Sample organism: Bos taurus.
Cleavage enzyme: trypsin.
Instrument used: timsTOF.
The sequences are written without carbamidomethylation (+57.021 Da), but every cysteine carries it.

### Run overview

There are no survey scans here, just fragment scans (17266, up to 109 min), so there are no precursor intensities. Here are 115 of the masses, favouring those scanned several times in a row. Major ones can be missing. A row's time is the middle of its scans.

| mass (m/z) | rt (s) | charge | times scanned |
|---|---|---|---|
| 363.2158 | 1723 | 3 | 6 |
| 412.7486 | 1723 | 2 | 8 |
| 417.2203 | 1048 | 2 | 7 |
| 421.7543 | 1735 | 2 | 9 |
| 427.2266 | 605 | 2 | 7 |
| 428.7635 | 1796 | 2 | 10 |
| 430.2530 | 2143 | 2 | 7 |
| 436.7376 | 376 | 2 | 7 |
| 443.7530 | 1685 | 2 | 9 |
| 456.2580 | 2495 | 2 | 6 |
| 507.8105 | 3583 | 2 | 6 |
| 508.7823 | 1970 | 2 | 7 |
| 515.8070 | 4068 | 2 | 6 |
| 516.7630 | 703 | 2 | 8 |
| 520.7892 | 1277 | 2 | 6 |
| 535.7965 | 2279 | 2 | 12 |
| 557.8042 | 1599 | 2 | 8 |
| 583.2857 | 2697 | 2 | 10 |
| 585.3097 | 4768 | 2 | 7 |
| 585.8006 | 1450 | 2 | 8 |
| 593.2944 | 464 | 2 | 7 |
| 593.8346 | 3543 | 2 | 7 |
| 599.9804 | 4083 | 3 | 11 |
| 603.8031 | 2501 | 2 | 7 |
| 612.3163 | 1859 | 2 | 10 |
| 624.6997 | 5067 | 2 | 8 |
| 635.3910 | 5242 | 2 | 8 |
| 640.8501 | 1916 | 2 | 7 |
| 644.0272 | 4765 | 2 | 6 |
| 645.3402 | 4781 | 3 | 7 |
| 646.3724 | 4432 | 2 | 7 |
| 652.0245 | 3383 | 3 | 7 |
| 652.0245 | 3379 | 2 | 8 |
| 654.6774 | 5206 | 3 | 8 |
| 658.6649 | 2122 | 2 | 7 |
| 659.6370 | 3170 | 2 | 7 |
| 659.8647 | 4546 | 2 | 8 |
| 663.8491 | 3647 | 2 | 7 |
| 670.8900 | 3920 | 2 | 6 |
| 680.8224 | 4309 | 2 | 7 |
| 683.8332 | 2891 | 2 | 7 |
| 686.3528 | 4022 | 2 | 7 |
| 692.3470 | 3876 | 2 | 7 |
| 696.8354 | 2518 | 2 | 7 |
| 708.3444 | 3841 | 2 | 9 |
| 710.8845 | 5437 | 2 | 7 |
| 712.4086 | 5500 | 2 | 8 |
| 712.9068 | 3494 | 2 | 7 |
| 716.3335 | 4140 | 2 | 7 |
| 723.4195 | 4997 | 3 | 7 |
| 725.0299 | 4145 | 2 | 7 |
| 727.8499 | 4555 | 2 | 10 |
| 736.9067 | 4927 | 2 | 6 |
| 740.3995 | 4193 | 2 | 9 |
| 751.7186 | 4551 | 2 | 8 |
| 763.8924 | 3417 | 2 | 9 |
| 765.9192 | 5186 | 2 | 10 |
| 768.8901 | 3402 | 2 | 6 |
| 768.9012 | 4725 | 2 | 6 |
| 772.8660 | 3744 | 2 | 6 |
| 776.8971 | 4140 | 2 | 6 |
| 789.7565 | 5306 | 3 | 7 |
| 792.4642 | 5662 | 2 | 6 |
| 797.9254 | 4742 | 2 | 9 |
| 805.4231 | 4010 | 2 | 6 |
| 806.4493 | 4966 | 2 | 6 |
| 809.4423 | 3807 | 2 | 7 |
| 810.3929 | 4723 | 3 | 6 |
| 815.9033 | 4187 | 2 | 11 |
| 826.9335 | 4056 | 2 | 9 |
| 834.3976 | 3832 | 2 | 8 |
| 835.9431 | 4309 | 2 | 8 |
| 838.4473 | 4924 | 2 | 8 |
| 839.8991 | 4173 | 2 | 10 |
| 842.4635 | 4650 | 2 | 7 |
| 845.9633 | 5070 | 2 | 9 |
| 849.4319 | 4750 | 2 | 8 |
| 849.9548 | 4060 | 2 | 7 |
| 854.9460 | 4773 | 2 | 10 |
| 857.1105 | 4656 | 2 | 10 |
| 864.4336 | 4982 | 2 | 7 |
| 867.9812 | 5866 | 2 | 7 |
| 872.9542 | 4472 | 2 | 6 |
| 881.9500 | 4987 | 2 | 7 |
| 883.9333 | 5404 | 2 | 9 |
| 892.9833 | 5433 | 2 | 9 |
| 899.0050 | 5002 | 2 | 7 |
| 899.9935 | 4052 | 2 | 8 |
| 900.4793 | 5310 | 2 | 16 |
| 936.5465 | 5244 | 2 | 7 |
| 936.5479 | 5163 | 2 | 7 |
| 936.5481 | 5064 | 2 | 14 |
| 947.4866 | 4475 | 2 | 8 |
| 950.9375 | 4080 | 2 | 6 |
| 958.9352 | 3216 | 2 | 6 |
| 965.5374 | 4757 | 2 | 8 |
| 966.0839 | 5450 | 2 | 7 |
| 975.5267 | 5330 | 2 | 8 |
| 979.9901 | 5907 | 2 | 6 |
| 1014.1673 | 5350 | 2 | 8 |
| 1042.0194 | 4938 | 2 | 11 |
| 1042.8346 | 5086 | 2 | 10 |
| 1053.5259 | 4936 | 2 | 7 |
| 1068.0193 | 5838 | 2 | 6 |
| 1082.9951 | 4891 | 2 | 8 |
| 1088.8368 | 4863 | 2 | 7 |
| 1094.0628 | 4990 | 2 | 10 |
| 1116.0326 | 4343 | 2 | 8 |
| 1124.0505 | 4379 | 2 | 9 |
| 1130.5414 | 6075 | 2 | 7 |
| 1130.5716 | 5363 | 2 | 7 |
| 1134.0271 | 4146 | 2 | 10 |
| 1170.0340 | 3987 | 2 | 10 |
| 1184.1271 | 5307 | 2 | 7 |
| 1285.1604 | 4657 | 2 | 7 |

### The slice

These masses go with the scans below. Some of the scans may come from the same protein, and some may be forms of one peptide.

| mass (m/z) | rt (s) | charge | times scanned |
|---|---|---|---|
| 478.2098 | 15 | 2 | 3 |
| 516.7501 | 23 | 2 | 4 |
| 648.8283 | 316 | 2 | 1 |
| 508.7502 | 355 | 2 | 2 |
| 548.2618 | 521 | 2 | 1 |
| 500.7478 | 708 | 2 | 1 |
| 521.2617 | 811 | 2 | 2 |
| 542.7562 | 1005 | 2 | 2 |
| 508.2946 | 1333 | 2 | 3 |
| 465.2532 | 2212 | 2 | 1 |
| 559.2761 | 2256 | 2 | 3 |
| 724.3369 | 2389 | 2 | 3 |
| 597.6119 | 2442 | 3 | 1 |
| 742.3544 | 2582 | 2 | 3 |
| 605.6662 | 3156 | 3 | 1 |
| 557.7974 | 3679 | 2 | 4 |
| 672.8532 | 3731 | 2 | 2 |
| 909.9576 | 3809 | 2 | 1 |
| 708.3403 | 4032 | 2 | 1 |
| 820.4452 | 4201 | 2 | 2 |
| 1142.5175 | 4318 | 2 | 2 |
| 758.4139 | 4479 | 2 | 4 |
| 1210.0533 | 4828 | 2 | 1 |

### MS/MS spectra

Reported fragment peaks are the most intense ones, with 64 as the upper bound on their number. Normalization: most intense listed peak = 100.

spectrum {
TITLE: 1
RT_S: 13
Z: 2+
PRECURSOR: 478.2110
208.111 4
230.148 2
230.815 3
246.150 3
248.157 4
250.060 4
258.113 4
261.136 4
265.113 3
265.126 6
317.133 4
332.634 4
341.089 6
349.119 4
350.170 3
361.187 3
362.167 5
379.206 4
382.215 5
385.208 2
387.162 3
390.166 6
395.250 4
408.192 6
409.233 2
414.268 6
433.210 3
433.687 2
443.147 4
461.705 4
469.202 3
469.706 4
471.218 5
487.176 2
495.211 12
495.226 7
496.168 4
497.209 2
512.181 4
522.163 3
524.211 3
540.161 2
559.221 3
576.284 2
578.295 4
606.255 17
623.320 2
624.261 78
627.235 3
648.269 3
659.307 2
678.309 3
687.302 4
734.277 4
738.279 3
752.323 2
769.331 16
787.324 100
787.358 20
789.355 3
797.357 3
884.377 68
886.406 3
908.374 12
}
Matched peaks: y2 248.16; y3 408.19; y4 495.23; y5 624.26; y6 787.32; y7 884.38; y2-H2O 230.15; y5-H2O 606.26; y6-H2O 769.33; y7-H2O++ 433.69; parent-H2O++ 469.20; parent-NH3++ 469.71; PYE internal 390.17
Call: APYESCTK
Certainty: 99%
Other contenders: none

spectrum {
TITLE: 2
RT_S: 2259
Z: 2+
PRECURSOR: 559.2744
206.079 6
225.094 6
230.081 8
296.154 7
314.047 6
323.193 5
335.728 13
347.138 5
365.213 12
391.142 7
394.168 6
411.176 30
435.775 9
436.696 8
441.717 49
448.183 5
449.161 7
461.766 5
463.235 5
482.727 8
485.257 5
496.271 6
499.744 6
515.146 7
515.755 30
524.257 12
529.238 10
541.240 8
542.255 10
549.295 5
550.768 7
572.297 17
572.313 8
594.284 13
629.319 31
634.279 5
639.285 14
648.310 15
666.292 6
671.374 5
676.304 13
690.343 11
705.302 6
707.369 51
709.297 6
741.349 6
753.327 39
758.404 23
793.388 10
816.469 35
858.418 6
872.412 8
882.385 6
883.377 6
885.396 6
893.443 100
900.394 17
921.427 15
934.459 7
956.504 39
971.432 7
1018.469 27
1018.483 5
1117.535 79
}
Matched peaks: y3 365.21; y5 594.28; y6 707.37; y7 893.44; y8++ 515.76; b2 225.09; b3 411.18; b4 524.26; b5 639.29; b6 753.33; b7 900.39; b8 971.43; y6-NH3 690.34; b7-H2O 882.39; b7-NH3 883.38; parent 1117.54; DNFA internal 448.18; WLDN internal 529.24
Call: SHWLDNFAK
Certainty: 99%
Other contenders: none

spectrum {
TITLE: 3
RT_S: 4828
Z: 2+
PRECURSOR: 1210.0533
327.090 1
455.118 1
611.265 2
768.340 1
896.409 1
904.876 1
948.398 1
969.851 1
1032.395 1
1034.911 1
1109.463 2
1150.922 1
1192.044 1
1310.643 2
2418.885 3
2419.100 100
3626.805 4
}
Matched peaks: y6 768.34; y9 1109.46; b9 896.41; b13 1310.64; parent 2419.10
Call: HSTGIDIGDSLTIPDEFTEDEK
Certainty: 60%
Other contenders: none

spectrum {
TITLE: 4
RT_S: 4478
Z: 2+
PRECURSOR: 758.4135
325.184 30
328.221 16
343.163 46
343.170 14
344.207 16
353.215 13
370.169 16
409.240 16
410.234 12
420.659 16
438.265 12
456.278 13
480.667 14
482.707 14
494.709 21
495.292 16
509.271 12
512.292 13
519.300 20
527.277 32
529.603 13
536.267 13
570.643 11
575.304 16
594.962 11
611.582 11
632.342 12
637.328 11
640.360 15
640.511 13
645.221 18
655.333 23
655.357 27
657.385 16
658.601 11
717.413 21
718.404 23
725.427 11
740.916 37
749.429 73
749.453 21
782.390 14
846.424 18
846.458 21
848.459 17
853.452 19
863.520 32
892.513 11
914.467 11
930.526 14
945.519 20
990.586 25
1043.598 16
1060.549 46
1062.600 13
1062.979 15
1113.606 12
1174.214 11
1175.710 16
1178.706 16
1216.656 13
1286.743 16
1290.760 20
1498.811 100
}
Matched peaks: y7 717.41; y8 846.46; y9 945.52; y10 1060.55; y12 1286.74; b4 456.28; b3-H2O 325.18; b4-H2O 438.27; b7-NH3 782.39
Call: QTLLDVETVALDAK
Certainty: 90%
Other contenders: none

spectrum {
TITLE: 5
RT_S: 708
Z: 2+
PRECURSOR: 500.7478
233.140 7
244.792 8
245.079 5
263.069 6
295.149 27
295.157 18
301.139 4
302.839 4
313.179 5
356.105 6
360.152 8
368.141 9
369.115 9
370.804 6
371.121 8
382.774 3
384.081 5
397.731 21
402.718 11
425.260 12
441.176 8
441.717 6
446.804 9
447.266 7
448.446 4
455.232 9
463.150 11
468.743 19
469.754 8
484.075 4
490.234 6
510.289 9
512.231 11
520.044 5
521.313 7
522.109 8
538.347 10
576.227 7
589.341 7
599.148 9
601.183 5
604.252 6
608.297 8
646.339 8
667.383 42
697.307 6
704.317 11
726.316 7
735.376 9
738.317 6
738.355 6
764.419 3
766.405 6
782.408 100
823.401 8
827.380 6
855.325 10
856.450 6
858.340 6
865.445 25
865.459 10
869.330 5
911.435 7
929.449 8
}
Matched peaks: y3 425.26; y4 538.35; y5 667.38; y6 782.41; y7 929.45; b4 463.15; b5 576.23; y2-NH3 295.15; y4-NH3 521.31; y6-H2O 764.42; y7-CH4SO 865.45; y7-H2O 911.44; b5-CH4SO 512.23
Call: AM(+15.99)DELLHR
Certainty: 99%
Other contenders: none

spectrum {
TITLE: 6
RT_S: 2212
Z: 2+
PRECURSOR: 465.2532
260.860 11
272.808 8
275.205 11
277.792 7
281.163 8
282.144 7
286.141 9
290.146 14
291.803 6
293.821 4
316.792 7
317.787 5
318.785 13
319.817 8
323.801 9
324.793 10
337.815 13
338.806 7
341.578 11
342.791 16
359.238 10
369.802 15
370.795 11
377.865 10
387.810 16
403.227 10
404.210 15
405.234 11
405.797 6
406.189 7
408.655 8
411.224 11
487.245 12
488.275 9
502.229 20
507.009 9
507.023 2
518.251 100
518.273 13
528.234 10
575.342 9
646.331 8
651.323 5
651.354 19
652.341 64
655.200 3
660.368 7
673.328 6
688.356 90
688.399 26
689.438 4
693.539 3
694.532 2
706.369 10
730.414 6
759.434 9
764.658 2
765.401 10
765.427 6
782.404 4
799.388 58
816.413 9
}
Matched peaks: y2 290.15; y3 403.23; y4 518.25; y6 688.36; y7 816.41; y7-NH3 799.39; b3-NH3 282.14
Call: LQGLDLDR
Certainty: 99%
Other contenders: none

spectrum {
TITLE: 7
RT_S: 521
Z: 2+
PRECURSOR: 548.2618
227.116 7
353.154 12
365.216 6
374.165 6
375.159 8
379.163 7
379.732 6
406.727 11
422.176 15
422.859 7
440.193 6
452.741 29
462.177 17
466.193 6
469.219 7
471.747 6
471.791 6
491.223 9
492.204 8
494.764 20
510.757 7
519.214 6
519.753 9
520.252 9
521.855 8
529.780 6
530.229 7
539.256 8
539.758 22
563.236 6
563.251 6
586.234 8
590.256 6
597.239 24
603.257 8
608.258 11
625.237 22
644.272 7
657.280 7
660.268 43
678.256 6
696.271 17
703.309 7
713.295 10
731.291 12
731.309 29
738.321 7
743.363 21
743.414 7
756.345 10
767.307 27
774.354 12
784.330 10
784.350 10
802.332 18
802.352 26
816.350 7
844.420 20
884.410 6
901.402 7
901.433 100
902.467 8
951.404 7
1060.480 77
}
Matched peaks: y3 365.22; y7 743.36; y8 844.42; y9 901.43; y10++ 519.75; b4 353.15; b5 440.19; b7 660.27; b8 731.31; b9 802.35; y9-NH3 884.41; y10-H2O++ 510.76; b5-H2O 422.18; b8-H2O 713.30; b9-H2O 784.33; a8 703.31; a9 774.35; parent-H2O++ 539.26; parent-NH3++ 539.76; y10++ iso1 520.25
Call: GHGTSGYAAFK
Certainty: 99%
Other contenders: none

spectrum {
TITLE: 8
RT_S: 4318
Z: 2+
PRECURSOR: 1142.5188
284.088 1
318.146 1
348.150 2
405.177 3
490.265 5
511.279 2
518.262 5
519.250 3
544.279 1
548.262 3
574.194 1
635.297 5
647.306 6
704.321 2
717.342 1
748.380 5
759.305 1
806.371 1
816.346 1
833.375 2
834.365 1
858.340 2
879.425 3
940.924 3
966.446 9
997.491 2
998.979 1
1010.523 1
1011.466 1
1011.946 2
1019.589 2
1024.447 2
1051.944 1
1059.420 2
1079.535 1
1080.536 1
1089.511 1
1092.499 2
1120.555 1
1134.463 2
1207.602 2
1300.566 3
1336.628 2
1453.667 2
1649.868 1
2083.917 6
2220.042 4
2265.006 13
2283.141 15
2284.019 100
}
Matched peaks: y5 548.26; y6 635.30; y7 748.38; y8 879.43; y9 966.45; y10 1079.54; y12 1207.60; y13 1336.63; y20 2083.92; b4 405.18; b5 518.26; b6 647.31; b7 704.32; b8 833.38; b11 1134.46; y14-H2O++ 717.34; b10-H2O 1059.42; b13-H2O 1300.57; a5 490.27; parent 2284.02; IM(+15.99)G internal 318.15; y10 iso1 1080.54
Call: SIM(+15.99)GLEGEDEGAISMLSDNTAK
Certainty: 99%
Other contenders: none

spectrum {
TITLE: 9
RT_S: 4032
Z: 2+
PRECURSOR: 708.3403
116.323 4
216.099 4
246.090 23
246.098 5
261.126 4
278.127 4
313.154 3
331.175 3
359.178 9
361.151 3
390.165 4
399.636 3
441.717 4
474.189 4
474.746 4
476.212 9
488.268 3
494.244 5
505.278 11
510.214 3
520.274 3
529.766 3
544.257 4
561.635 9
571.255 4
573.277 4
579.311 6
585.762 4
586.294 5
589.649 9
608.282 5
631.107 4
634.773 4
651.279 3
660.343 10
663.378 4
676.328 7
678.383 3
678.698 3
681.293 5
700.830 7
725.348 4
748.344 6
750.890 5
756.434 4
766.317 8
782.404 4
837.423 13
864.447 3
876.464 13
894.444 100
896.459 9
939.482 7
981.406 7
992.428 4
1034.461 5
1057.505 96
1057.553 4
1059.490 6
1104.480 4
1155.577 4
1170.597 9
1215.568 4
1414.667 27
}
Matched peaks: y4 505.28; y7 837.42; y8 894.44; y9 1057.51; y10 1170.60; b2 246.09; b3 359.18; b7-NH3 766.32; a3 331.18
Call: MNIYGGFQQMVK
Certainty: 90%
Other contenders: none

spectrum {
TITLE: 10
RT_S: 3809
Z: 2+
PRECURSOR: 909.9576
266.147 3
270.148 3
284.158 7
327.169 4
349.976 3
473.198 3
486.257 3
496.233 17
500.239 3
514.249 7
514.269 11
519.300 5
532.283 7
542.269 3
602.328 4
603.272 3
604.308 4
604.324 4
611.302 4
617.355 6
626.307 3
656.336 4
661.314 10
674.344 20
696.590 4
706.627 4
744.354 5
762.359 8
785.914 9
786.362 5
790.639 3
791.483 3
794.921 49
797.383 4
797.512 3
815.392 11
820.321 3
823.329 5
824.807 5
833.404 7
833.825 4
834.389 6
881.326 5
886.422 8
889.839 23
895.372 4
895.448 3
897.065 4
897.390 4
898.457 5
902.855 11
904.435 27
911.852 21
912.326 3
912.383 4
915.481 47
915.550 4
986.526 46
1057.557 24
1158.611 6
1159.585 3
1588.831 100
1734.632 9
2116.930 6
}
Matched peaks: y5 617.36; y8 915.48; y9 986.53; y10 1057.56; y11 1158.61; y15 1588.83; y15++ 794.92; b5 514.25; b6 661.31; b7 762.36; b8 833.40; b9 904.44; y8-NH3 898.46; y15-H2O++ 785.91; b5-H2O 496.23; b7-H2O 744.35; b8-H2O 815.39; b9-H2O 886.42; PSV-H2O internal 266.15; PSV internal 284.16
Call: TEPSVFTAAPSNSELIR
Certainty: 90%
Other contenders: none

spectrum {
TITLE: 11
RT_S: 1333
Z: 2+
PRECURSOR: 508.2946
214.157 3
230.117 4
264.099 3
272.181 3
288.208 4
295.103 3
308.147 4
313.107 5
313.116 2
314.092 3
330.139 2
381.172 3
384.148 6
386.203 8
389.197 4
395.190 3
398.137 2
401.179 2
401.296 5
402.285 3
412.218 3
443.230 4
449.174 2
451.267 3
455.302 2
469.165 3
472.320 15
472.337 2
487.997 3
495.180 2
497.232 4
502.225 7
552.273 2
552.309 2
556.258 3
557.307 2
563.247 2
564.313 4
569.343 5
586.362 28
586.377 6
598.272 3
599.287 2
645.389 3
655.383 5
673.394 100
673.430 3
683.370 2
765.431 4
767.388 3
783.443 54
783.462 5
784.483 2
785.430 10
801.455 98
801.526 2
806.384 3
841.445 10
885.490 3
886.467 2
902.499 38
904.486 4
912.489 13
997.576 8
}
Matched peaks: y4 472.32; y5 586.36; y6 673.39; y7 801.46; y8 902.50; y6-H2O 655.38; y7-H2O 783.44; b4-H2O 412.22; QSN internal 330.14; SNAI internal 386.20
Call: LTQSNAILR
Certainty: 99%
Other contenders: none

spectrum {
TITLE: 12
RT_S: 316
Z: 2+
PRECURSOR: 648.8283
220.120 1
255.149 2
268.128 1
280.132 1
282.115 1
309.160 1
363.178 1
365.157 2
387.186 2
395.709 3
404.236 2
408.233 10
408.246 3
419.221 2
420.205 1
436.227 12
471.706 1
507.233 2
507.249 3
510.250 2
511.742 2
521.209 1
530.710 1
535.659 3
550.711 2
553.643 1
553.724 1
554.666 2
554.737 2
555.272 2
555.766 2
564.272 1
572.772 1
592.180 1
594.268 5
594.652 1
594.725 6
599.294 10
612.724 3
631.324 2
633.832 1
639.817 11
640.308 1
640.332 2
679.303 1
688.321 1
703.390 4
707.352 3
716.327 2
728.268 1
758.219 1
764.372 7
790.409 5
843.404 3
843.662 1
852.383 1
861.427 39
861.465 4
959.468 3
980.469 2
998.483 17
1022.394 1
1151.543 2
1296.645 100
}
Matched peaks: y4 420.21; y5 507.23; y6 594.27; y7 707.35; y8 764.37; y9 861.43; y10 998.48; y12++ 599.29; b4 436.23; b7 703.39; b8 790.41; b8++ 395.71; y9-H2O 843.40; y10-H2O 980.47; a4 408.23; parent-H2O++ 639.82; parent-NH3++ 640.31; parent 1296.65; QHP internal 363.18
Call: VAQHPGLSSGSEK
Certainty: 99%
Other contenders: none

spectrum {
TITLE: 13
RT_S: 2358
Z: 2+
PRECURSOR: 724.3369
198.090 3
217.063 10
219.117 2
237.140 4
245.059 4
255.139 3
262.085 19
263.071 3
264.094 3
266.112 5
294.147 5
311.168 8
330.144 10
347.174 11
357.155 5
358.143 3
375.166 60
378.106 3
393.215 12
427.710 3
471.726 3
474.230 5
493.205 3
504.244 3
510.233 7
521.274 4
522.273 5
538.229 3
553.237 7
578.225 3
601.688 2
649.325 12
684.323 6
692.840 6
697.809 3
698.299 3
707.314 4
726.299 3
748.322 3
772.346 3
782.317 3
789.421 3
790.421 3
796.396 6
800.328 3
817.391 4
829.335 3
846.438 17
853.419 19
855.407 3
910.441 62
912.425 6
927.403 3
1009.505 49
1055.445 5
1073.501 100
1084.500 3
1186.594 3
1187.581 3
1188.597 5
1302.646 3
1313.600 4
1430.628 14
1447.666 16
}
Matched peaks: y3 393.22; y4 521.27; y5 649.33; y6 796.40; y7 853.42; y8 910.44; y9 1073.50; y10 1186.59; b2 262.09; b3 375.17; b4 538.23; b8 927.40; b9 1055.45; y4-NH3 504.24; y7-CH4SO 789.42; y8-CH4SO 846.44; y9-CH4SO 1009.51; b2-NH3 245.06; b3-CH4SO 311.17; b3-H2O 357.16; b3-NH3 358.14; b4-CH4SO 474.23; b5-NH3 578.23; b7-NH3 782.32; a3 347.17; a4 510.23; parent 1447.67; y7-CH4SO iso1 790.42
Call: M(+15.99)NIYGGFQQM(+15.99)VK
Certainty: 99%
Other contenders: none

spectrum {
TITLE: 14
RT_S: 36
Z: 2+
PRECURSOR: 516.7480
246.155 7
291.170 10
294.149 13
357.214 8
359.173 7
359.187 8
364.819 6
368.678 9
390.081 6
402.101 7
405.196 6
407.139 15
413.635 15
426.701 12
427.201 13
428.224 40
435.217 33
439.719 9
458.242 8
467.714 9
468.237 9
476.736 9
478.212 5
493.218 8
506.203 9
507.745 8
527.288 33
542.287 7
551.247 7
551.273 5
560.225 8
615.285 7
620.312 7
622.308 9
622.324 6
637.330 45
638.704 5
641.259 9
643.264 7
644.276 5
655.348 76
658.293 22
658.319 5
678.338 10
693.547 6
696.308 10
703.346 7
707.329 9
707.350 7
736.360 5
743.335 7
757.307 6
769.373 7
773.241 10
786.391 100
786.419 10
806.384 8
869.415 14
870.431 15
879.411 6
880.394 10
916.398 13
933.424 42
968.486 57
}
Matched peaks: y3 291.17; y4 428.22; y5 527.29; y6 655.35; y7 786.39; y8 933.42; b4 506.20; y6-H2O 637.33; y7-NH3 769.37; y8-NH3 916.40; b6-CH4SO 678.34; a4 478.21; parent-H2O++ 507.75; MQV internal 359.17; M(+15.99)MQ internal 407.14
Call: VM(+15.99)MQVHGSK
Certainty: 98%
Other contenders: none

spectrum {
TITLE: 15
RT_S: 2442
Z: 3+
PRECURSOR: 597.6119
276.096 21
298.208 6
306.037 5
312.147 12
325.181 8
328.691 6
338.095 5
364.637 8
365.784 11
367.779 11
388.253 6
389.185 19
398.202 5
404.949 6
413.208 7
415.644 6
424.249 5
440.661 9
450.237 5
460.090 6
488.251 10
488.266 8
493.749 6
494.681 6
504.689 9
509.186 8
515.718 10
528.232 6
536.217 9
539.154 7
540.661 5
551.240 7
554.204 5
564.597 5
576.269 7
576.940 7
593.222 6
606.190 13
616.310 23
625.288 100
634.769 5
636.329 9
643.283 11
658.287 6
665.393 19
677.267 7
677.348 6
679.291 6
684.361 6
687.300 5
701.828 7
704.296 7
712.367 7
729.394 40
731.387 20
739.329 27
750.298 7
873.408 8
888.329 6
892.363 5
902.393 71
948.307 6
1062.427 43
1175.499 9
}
Matched peaks: y3 413.21; y4 528.23; y5 625.29; y6 739.33; y7 902.39; y8 1062.43; y9 1175.50; y11++ 701.83; b2 276.10; b3 389.19; b4 488.25; b5 616.31; b6 729.39; y10-H2O++ 643.28; b4-CH4SO 424.25; b6-CH4SO 665.39; b6-NH3 712.37
Call: M(+15.99)QLVQLCYNPDHEK
Certainty: 99%
Other contenders: none

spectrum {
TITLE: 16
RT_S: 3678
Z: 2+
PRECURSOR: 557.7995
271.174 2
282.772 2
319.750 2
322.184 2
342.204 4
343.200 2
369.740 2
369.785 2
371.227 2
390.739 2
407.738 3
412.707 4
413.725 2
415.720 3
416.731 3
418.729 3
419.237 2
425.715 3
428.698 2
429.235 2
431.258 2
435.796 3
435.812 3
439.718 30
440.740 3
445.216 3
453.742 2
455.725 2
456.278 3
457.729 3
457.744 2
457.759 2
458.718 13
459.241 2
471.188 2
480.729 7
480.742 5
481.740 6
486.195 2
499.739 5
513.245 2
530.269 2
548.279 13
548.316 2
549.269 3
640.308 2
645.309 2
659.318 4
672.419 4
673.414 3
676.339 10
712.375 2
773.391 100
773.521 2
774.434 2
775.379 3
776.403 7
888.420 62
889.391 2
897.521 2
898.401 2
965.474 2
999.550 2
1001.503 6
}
Matched peaks: y3 419.24; y4 548.28; y5 676.34; y6 773.39; y7 888.42; y8 1001.50; b3 342.20; y2-NH3 271.17; y4-H2O 530.27; y5-NH3 659.32; PQEM internal 486.20
Call: LLDPQEMLR
Certainty: 99%
Other contenders: none

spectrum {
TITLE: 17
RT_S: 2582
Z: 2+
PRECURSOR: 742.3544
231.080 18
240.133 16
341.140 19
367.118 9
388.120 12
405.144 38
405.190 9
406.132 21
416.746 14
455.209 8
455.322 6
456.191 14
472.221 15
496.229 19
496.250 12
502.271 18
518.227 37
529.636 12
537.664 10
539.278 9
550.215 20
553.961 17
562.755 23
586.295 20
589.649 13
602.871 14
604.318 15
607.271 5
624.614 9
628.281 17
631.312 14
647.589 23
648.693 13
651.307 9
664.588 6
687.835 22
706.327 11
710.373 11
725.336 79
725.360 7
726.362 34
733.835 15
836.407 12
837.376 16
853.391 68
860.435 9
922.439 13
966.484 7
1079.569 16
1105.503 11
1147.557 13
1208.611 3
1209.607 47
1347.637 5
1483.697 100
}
Matched peaks: y6 725.34; y7 853.39; y8 966.48; y9 1079.57; y10 1208.61; b3 405.14; b4 518.23; b5 631.31; y5-NH3 607.27; b3-NH3 388.12; parent-NH3++ 733.84; parent 1483.70
Call: M(+15.99)QELLQTQDFSK
Certainty: 99%
Other contenders: none

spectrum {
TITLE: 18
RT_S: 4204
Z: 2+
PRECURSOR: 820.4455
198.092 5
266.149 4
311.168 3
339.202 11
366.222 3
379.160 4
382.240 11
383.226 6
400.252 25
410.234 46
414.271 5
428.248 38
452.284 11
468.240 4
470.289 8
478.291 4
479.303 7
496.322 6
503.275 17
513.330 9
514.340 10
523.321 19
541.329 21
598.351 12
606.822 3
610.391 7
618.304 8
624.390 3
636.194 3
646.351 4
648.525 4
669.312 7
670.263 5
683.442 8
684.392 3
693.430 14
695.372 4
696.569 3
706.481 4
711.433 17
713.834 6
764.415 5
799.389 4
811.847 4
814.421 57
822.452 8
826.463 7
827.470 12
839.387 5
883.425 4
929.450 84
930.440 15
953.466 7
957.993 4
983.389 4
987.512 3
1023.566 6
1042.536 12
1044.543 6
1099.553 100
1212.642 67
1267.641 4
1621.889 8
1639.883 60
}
Matched peaks: y4 503.28; y5 618.30; y7 814.42; y8 929.45; y9 1042.54; y10 1099.55; y11 1212.64; y11++ 606.82; b5 428.25; b6 541.33; b7 598.35; b8 711.43; b9 826.46; b4-H2O 311.17; b5-H2O 410.23; b6-H2O 523.32; b8-H2O 693.43; a5 400.25; a8 683.44; parent 1639.88
Call: LGASVIGIDPVDENIK
Certainty: 90%
Other contenders: none

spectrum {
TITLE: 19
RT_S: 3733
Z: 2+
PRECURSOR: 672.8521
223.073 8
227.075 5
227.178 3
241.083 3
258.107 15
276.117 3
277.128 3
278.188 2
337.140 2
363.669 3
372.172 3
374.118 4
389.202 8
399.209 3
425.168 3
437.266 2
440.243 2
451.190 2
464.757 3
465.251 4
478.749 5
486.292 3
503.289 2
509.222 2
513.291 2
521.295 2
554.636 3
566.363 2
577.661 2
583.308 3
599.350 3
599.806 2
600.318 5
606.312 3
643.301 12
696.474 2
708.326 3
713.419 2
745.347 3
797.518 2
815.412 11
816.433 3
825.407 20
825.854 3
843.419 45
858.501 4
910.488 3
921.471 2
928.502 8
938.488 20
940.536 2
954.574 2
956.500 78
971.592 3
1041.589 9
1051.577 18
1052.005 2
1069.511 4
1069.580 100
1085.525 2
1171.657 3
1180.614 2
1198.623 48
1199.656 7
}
Matched peaks: y2 276.12; y3 389.20; y7 858.50; y8 971.59; y8++ 486.29; b3 374.12; b5 643.30; b7 843.42; b8 956.50; b8++ 478.75; b9 1069.58; b10 1198.62; y2-H2O 258.11; y3-NH3 372.17; b6-H2O++ 363.67; b7-H2O 825.41; b8-H2O 938.49; b9-H2O 1051.58; b10-H2O 1180.61; a8 928.50; a9 1041.59
Call: EDELRTVLLEQ
Certainty: 99%
Other contenders: none

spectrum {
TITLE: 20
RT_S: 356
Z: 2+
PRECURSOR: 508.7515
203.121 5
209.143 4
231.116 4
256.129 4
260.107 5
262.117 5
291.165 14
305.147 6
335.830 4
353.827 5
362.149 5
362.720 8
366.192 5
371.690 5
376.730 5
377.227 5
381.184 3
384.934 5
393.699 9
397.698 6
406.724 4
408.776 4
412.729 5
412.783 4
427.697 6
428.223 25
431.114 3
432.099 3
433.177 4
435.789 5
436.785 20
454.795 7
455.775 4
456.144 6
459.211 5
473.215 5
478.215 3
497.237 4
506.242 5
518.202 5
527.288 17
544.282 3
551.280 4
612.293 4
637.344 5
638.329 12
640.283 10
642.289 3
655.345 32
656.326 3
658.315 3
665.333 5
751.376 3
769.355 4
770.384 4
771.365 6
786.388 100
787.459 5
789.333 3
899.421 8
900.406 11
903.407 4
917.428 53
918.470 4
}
Relative to scan 14, the neutral mass is about 15.99 Da lighter. Shared peaks include scan 14's y3, y4, y5, y6 and y7. Moved by the same mass: that scan's y8 to 917.43.
Matched peaks: y3 291.17; y4 428.22; y5 527.29; y6 655.35; y7 786.39; y7++ 393.70; y8 917.43; y8++ 459.21; b2 231.12; b3 362.15; y6-H2O 637.34; y6-NH3 638.33; y7-NH3 769.36; y8-H2O 899.42; y8-NH3 900.41; a2 203.12; MQ internal 260.11; VHGS internal 381.18
Call: VMMQVHGSK
Certainty: 99%
Other contenders: none

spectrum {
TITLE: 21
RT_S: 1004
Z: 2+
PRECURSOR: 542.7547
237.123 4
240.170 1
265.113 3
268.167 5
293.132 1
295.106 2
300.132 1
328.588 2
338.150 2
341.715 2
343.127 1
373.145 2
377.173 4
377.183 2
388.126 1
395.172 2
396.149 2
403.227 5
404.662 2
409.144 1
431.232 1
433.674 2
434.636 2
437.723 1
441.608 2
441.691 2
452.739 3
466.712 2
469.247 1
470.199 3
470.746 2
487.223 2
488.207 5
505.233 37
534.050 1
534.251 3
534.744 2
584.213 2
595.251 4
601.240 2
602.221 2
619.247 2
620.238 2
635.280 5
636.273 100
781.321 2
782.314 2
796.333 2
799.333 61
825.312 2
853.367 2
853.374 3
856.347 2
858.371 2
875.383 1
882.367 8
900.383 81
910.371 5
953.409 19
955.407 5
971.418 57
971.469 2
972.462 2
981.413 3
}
Matched peaks: y3 377.17; y4 505.23; y5 636.27; y6 799.33; y7 900.38; y8 971.42; y4-H2O 487.22; y4-NH3 488.21; y5-NH3 619.25; y6-H2O 781.32; y6-NH3 782.31; y7-H2O 882.37; y7-H2O++ 441.69; y8-H2O 953.41; b3-H2O 268.17
Call: IATYMQSDR
Certainty: 99%
Other contenders: none

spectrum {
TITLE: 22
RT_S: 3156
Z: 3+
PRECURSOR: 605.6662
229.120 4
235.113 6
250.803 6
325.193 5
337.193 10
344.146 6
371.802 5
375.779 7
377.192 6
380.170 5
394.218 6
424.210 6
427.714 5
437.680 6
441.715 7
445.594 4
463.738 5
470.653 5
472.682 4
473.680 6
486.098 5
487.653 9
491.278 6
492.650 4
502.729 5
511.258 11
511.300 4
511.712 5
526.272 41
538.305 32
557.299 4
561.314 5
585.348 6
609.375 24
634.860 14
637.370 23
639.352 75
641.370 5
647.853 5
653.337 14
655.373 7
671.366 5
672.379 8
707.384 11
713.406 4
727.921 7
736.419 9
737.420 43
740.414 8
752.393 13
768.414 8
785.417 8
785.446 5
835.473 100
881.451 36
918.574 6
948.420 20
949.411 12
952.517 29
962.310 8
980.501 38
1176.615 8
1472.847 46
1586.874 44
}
Matched peaks: y6 526.27; y7 639.35; y9 835.47; y15++ 736.42; y16 1586.87; b2 229.12; b3 344.15; b8 881.45; b9 980.50; b11 1176.62; y4-H2O 394.22; y15-NH3++ 727.92; y16-NH3++ 785.42; a9 952.52; PARVN internal 538.31; PVIGGH internal 561.31
Call: DLDPARVNVPVIGGHAGK
Certainty: 90%
Other contenders: none

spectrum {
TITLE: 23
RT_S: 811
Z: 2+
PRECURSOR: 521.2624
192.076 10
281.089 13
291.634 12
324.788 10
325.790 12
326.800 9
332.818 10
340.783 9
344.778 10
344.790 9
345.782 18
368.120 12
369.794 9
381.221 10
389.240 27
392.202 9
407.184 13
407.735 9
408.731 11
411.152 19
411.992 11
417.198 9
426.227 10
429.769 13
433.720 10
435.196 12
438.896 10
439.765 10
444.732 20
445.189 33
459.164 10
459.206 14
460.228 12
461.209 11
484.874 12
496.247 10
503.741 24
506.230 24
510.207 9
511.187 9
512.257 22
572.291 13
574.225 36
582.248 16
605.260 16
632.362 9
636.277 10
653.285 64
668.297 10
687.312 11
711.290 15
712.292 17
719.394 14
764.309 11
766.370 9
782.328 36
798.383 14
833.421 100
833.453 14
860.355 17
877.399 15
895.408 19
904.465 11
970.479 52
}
Matched peaks: y3 389.24; y7 833.42; y8 970.48; b6 653.29; b7 782.33; b8 895.41; b5-H2O 506.23; b8-H2O 877.40; parent-H2O++ 512.26; DSLE internal 445.19; SLEE internal 459.21
Call: AHDSLEELK
Certainty: 99%
Other contenders: none

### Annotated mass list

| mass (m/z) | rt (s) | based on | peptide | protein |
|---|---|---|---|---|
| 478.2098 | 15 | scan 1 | APYESCTK | ZP2 |
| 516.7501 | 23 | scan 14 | VM(+15.99)MQVHGSK | SLC25A24 |
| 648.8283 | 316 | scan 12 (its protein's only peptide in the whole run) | VAQHPGLSSGSEK | MRM1 (rests on one peptide) |
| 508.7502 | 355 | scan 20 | VMMQVHGSK | SLC25A24 |
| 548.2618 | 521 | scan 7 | GHGTSGYAAFK | ZP2 |
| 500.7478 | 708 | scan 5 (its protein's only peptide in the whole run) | AM(+15.99)DELLHR | MLYCD (rests on one peptide) |
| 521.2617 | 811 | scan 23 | AHDSLEELK | THBS4 |
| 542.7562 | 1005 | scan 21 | IATYMQSDR | GSTM3 |
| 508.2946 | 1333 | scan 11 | LTQSNAILR | GSTM3 |
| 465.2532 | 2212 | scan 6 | LQGLDLDR | RAD50 |
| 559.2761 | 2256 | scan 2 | SHWLDNFAK | SLC25A24 |
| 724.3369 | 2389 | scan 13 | M(+15.99)NIYGGFQQM(+15.99)VK | SLC25A24 |
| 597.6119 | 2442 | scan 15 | M(+15.99)QLVQLCYNPDHEK | GSTM3 |
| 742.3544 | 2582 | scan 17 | M(+15.99)QELLQTQDFSK | EHD1 |
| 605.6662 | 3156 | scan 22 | DLDPARVNVPVIGGHAGK | MDH2 |
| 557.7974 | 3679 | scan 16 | LLDPQEMLR | FDXR |
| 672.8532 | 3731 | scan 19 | EDELRTVLLEQ | NADK2 |
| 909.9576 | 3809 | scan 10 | TEPSVFTAAPSNSELIR | VCPIP1 |
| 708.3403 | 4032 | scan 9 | MNIYGGFQQMVK | SLC25A24 |
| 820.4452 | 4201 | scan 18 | LGASVIGIDPVDENIK | COQ3 |
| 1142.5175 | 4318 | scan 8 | SIM(+15.99)GLEGEDEGAISMLSDNTAK | SCFD1 |
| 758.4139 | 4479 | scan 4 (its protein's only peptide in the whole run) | QTLLDVETVALDAK | CENPE (rests on one peptide) |
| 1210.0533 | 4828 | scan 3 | HSTGIDIGDSLTIPDEFTEDEK (uncertain) | SLC25A24, if the peptide is right |

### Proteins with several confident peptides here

- Scans 1 and 7: 2 peptides of Zona pellucida sperm-binding protein 2 (ZP2, Q9BH10). These scans cover residues 97-104 and 672-682 of its 713 residues.
- Scans 2, 9, 13, 14 and 20: 3 peptides of Mitochondrial adenyl nucleotide antiporter SLC25A24 (SLC25A24, A5PJZ1). These scans cover residues 220-228, 232-243 and 370-378 of its 477 residues. Scan 3 may belong here too.
- Scans 11, 15 and 21: 3 peptides of Glutathione S-transferase (GSTM3, Q2KIV8). These scans cover residues 74-82, 113-126 and 198-206 of its 225 residues.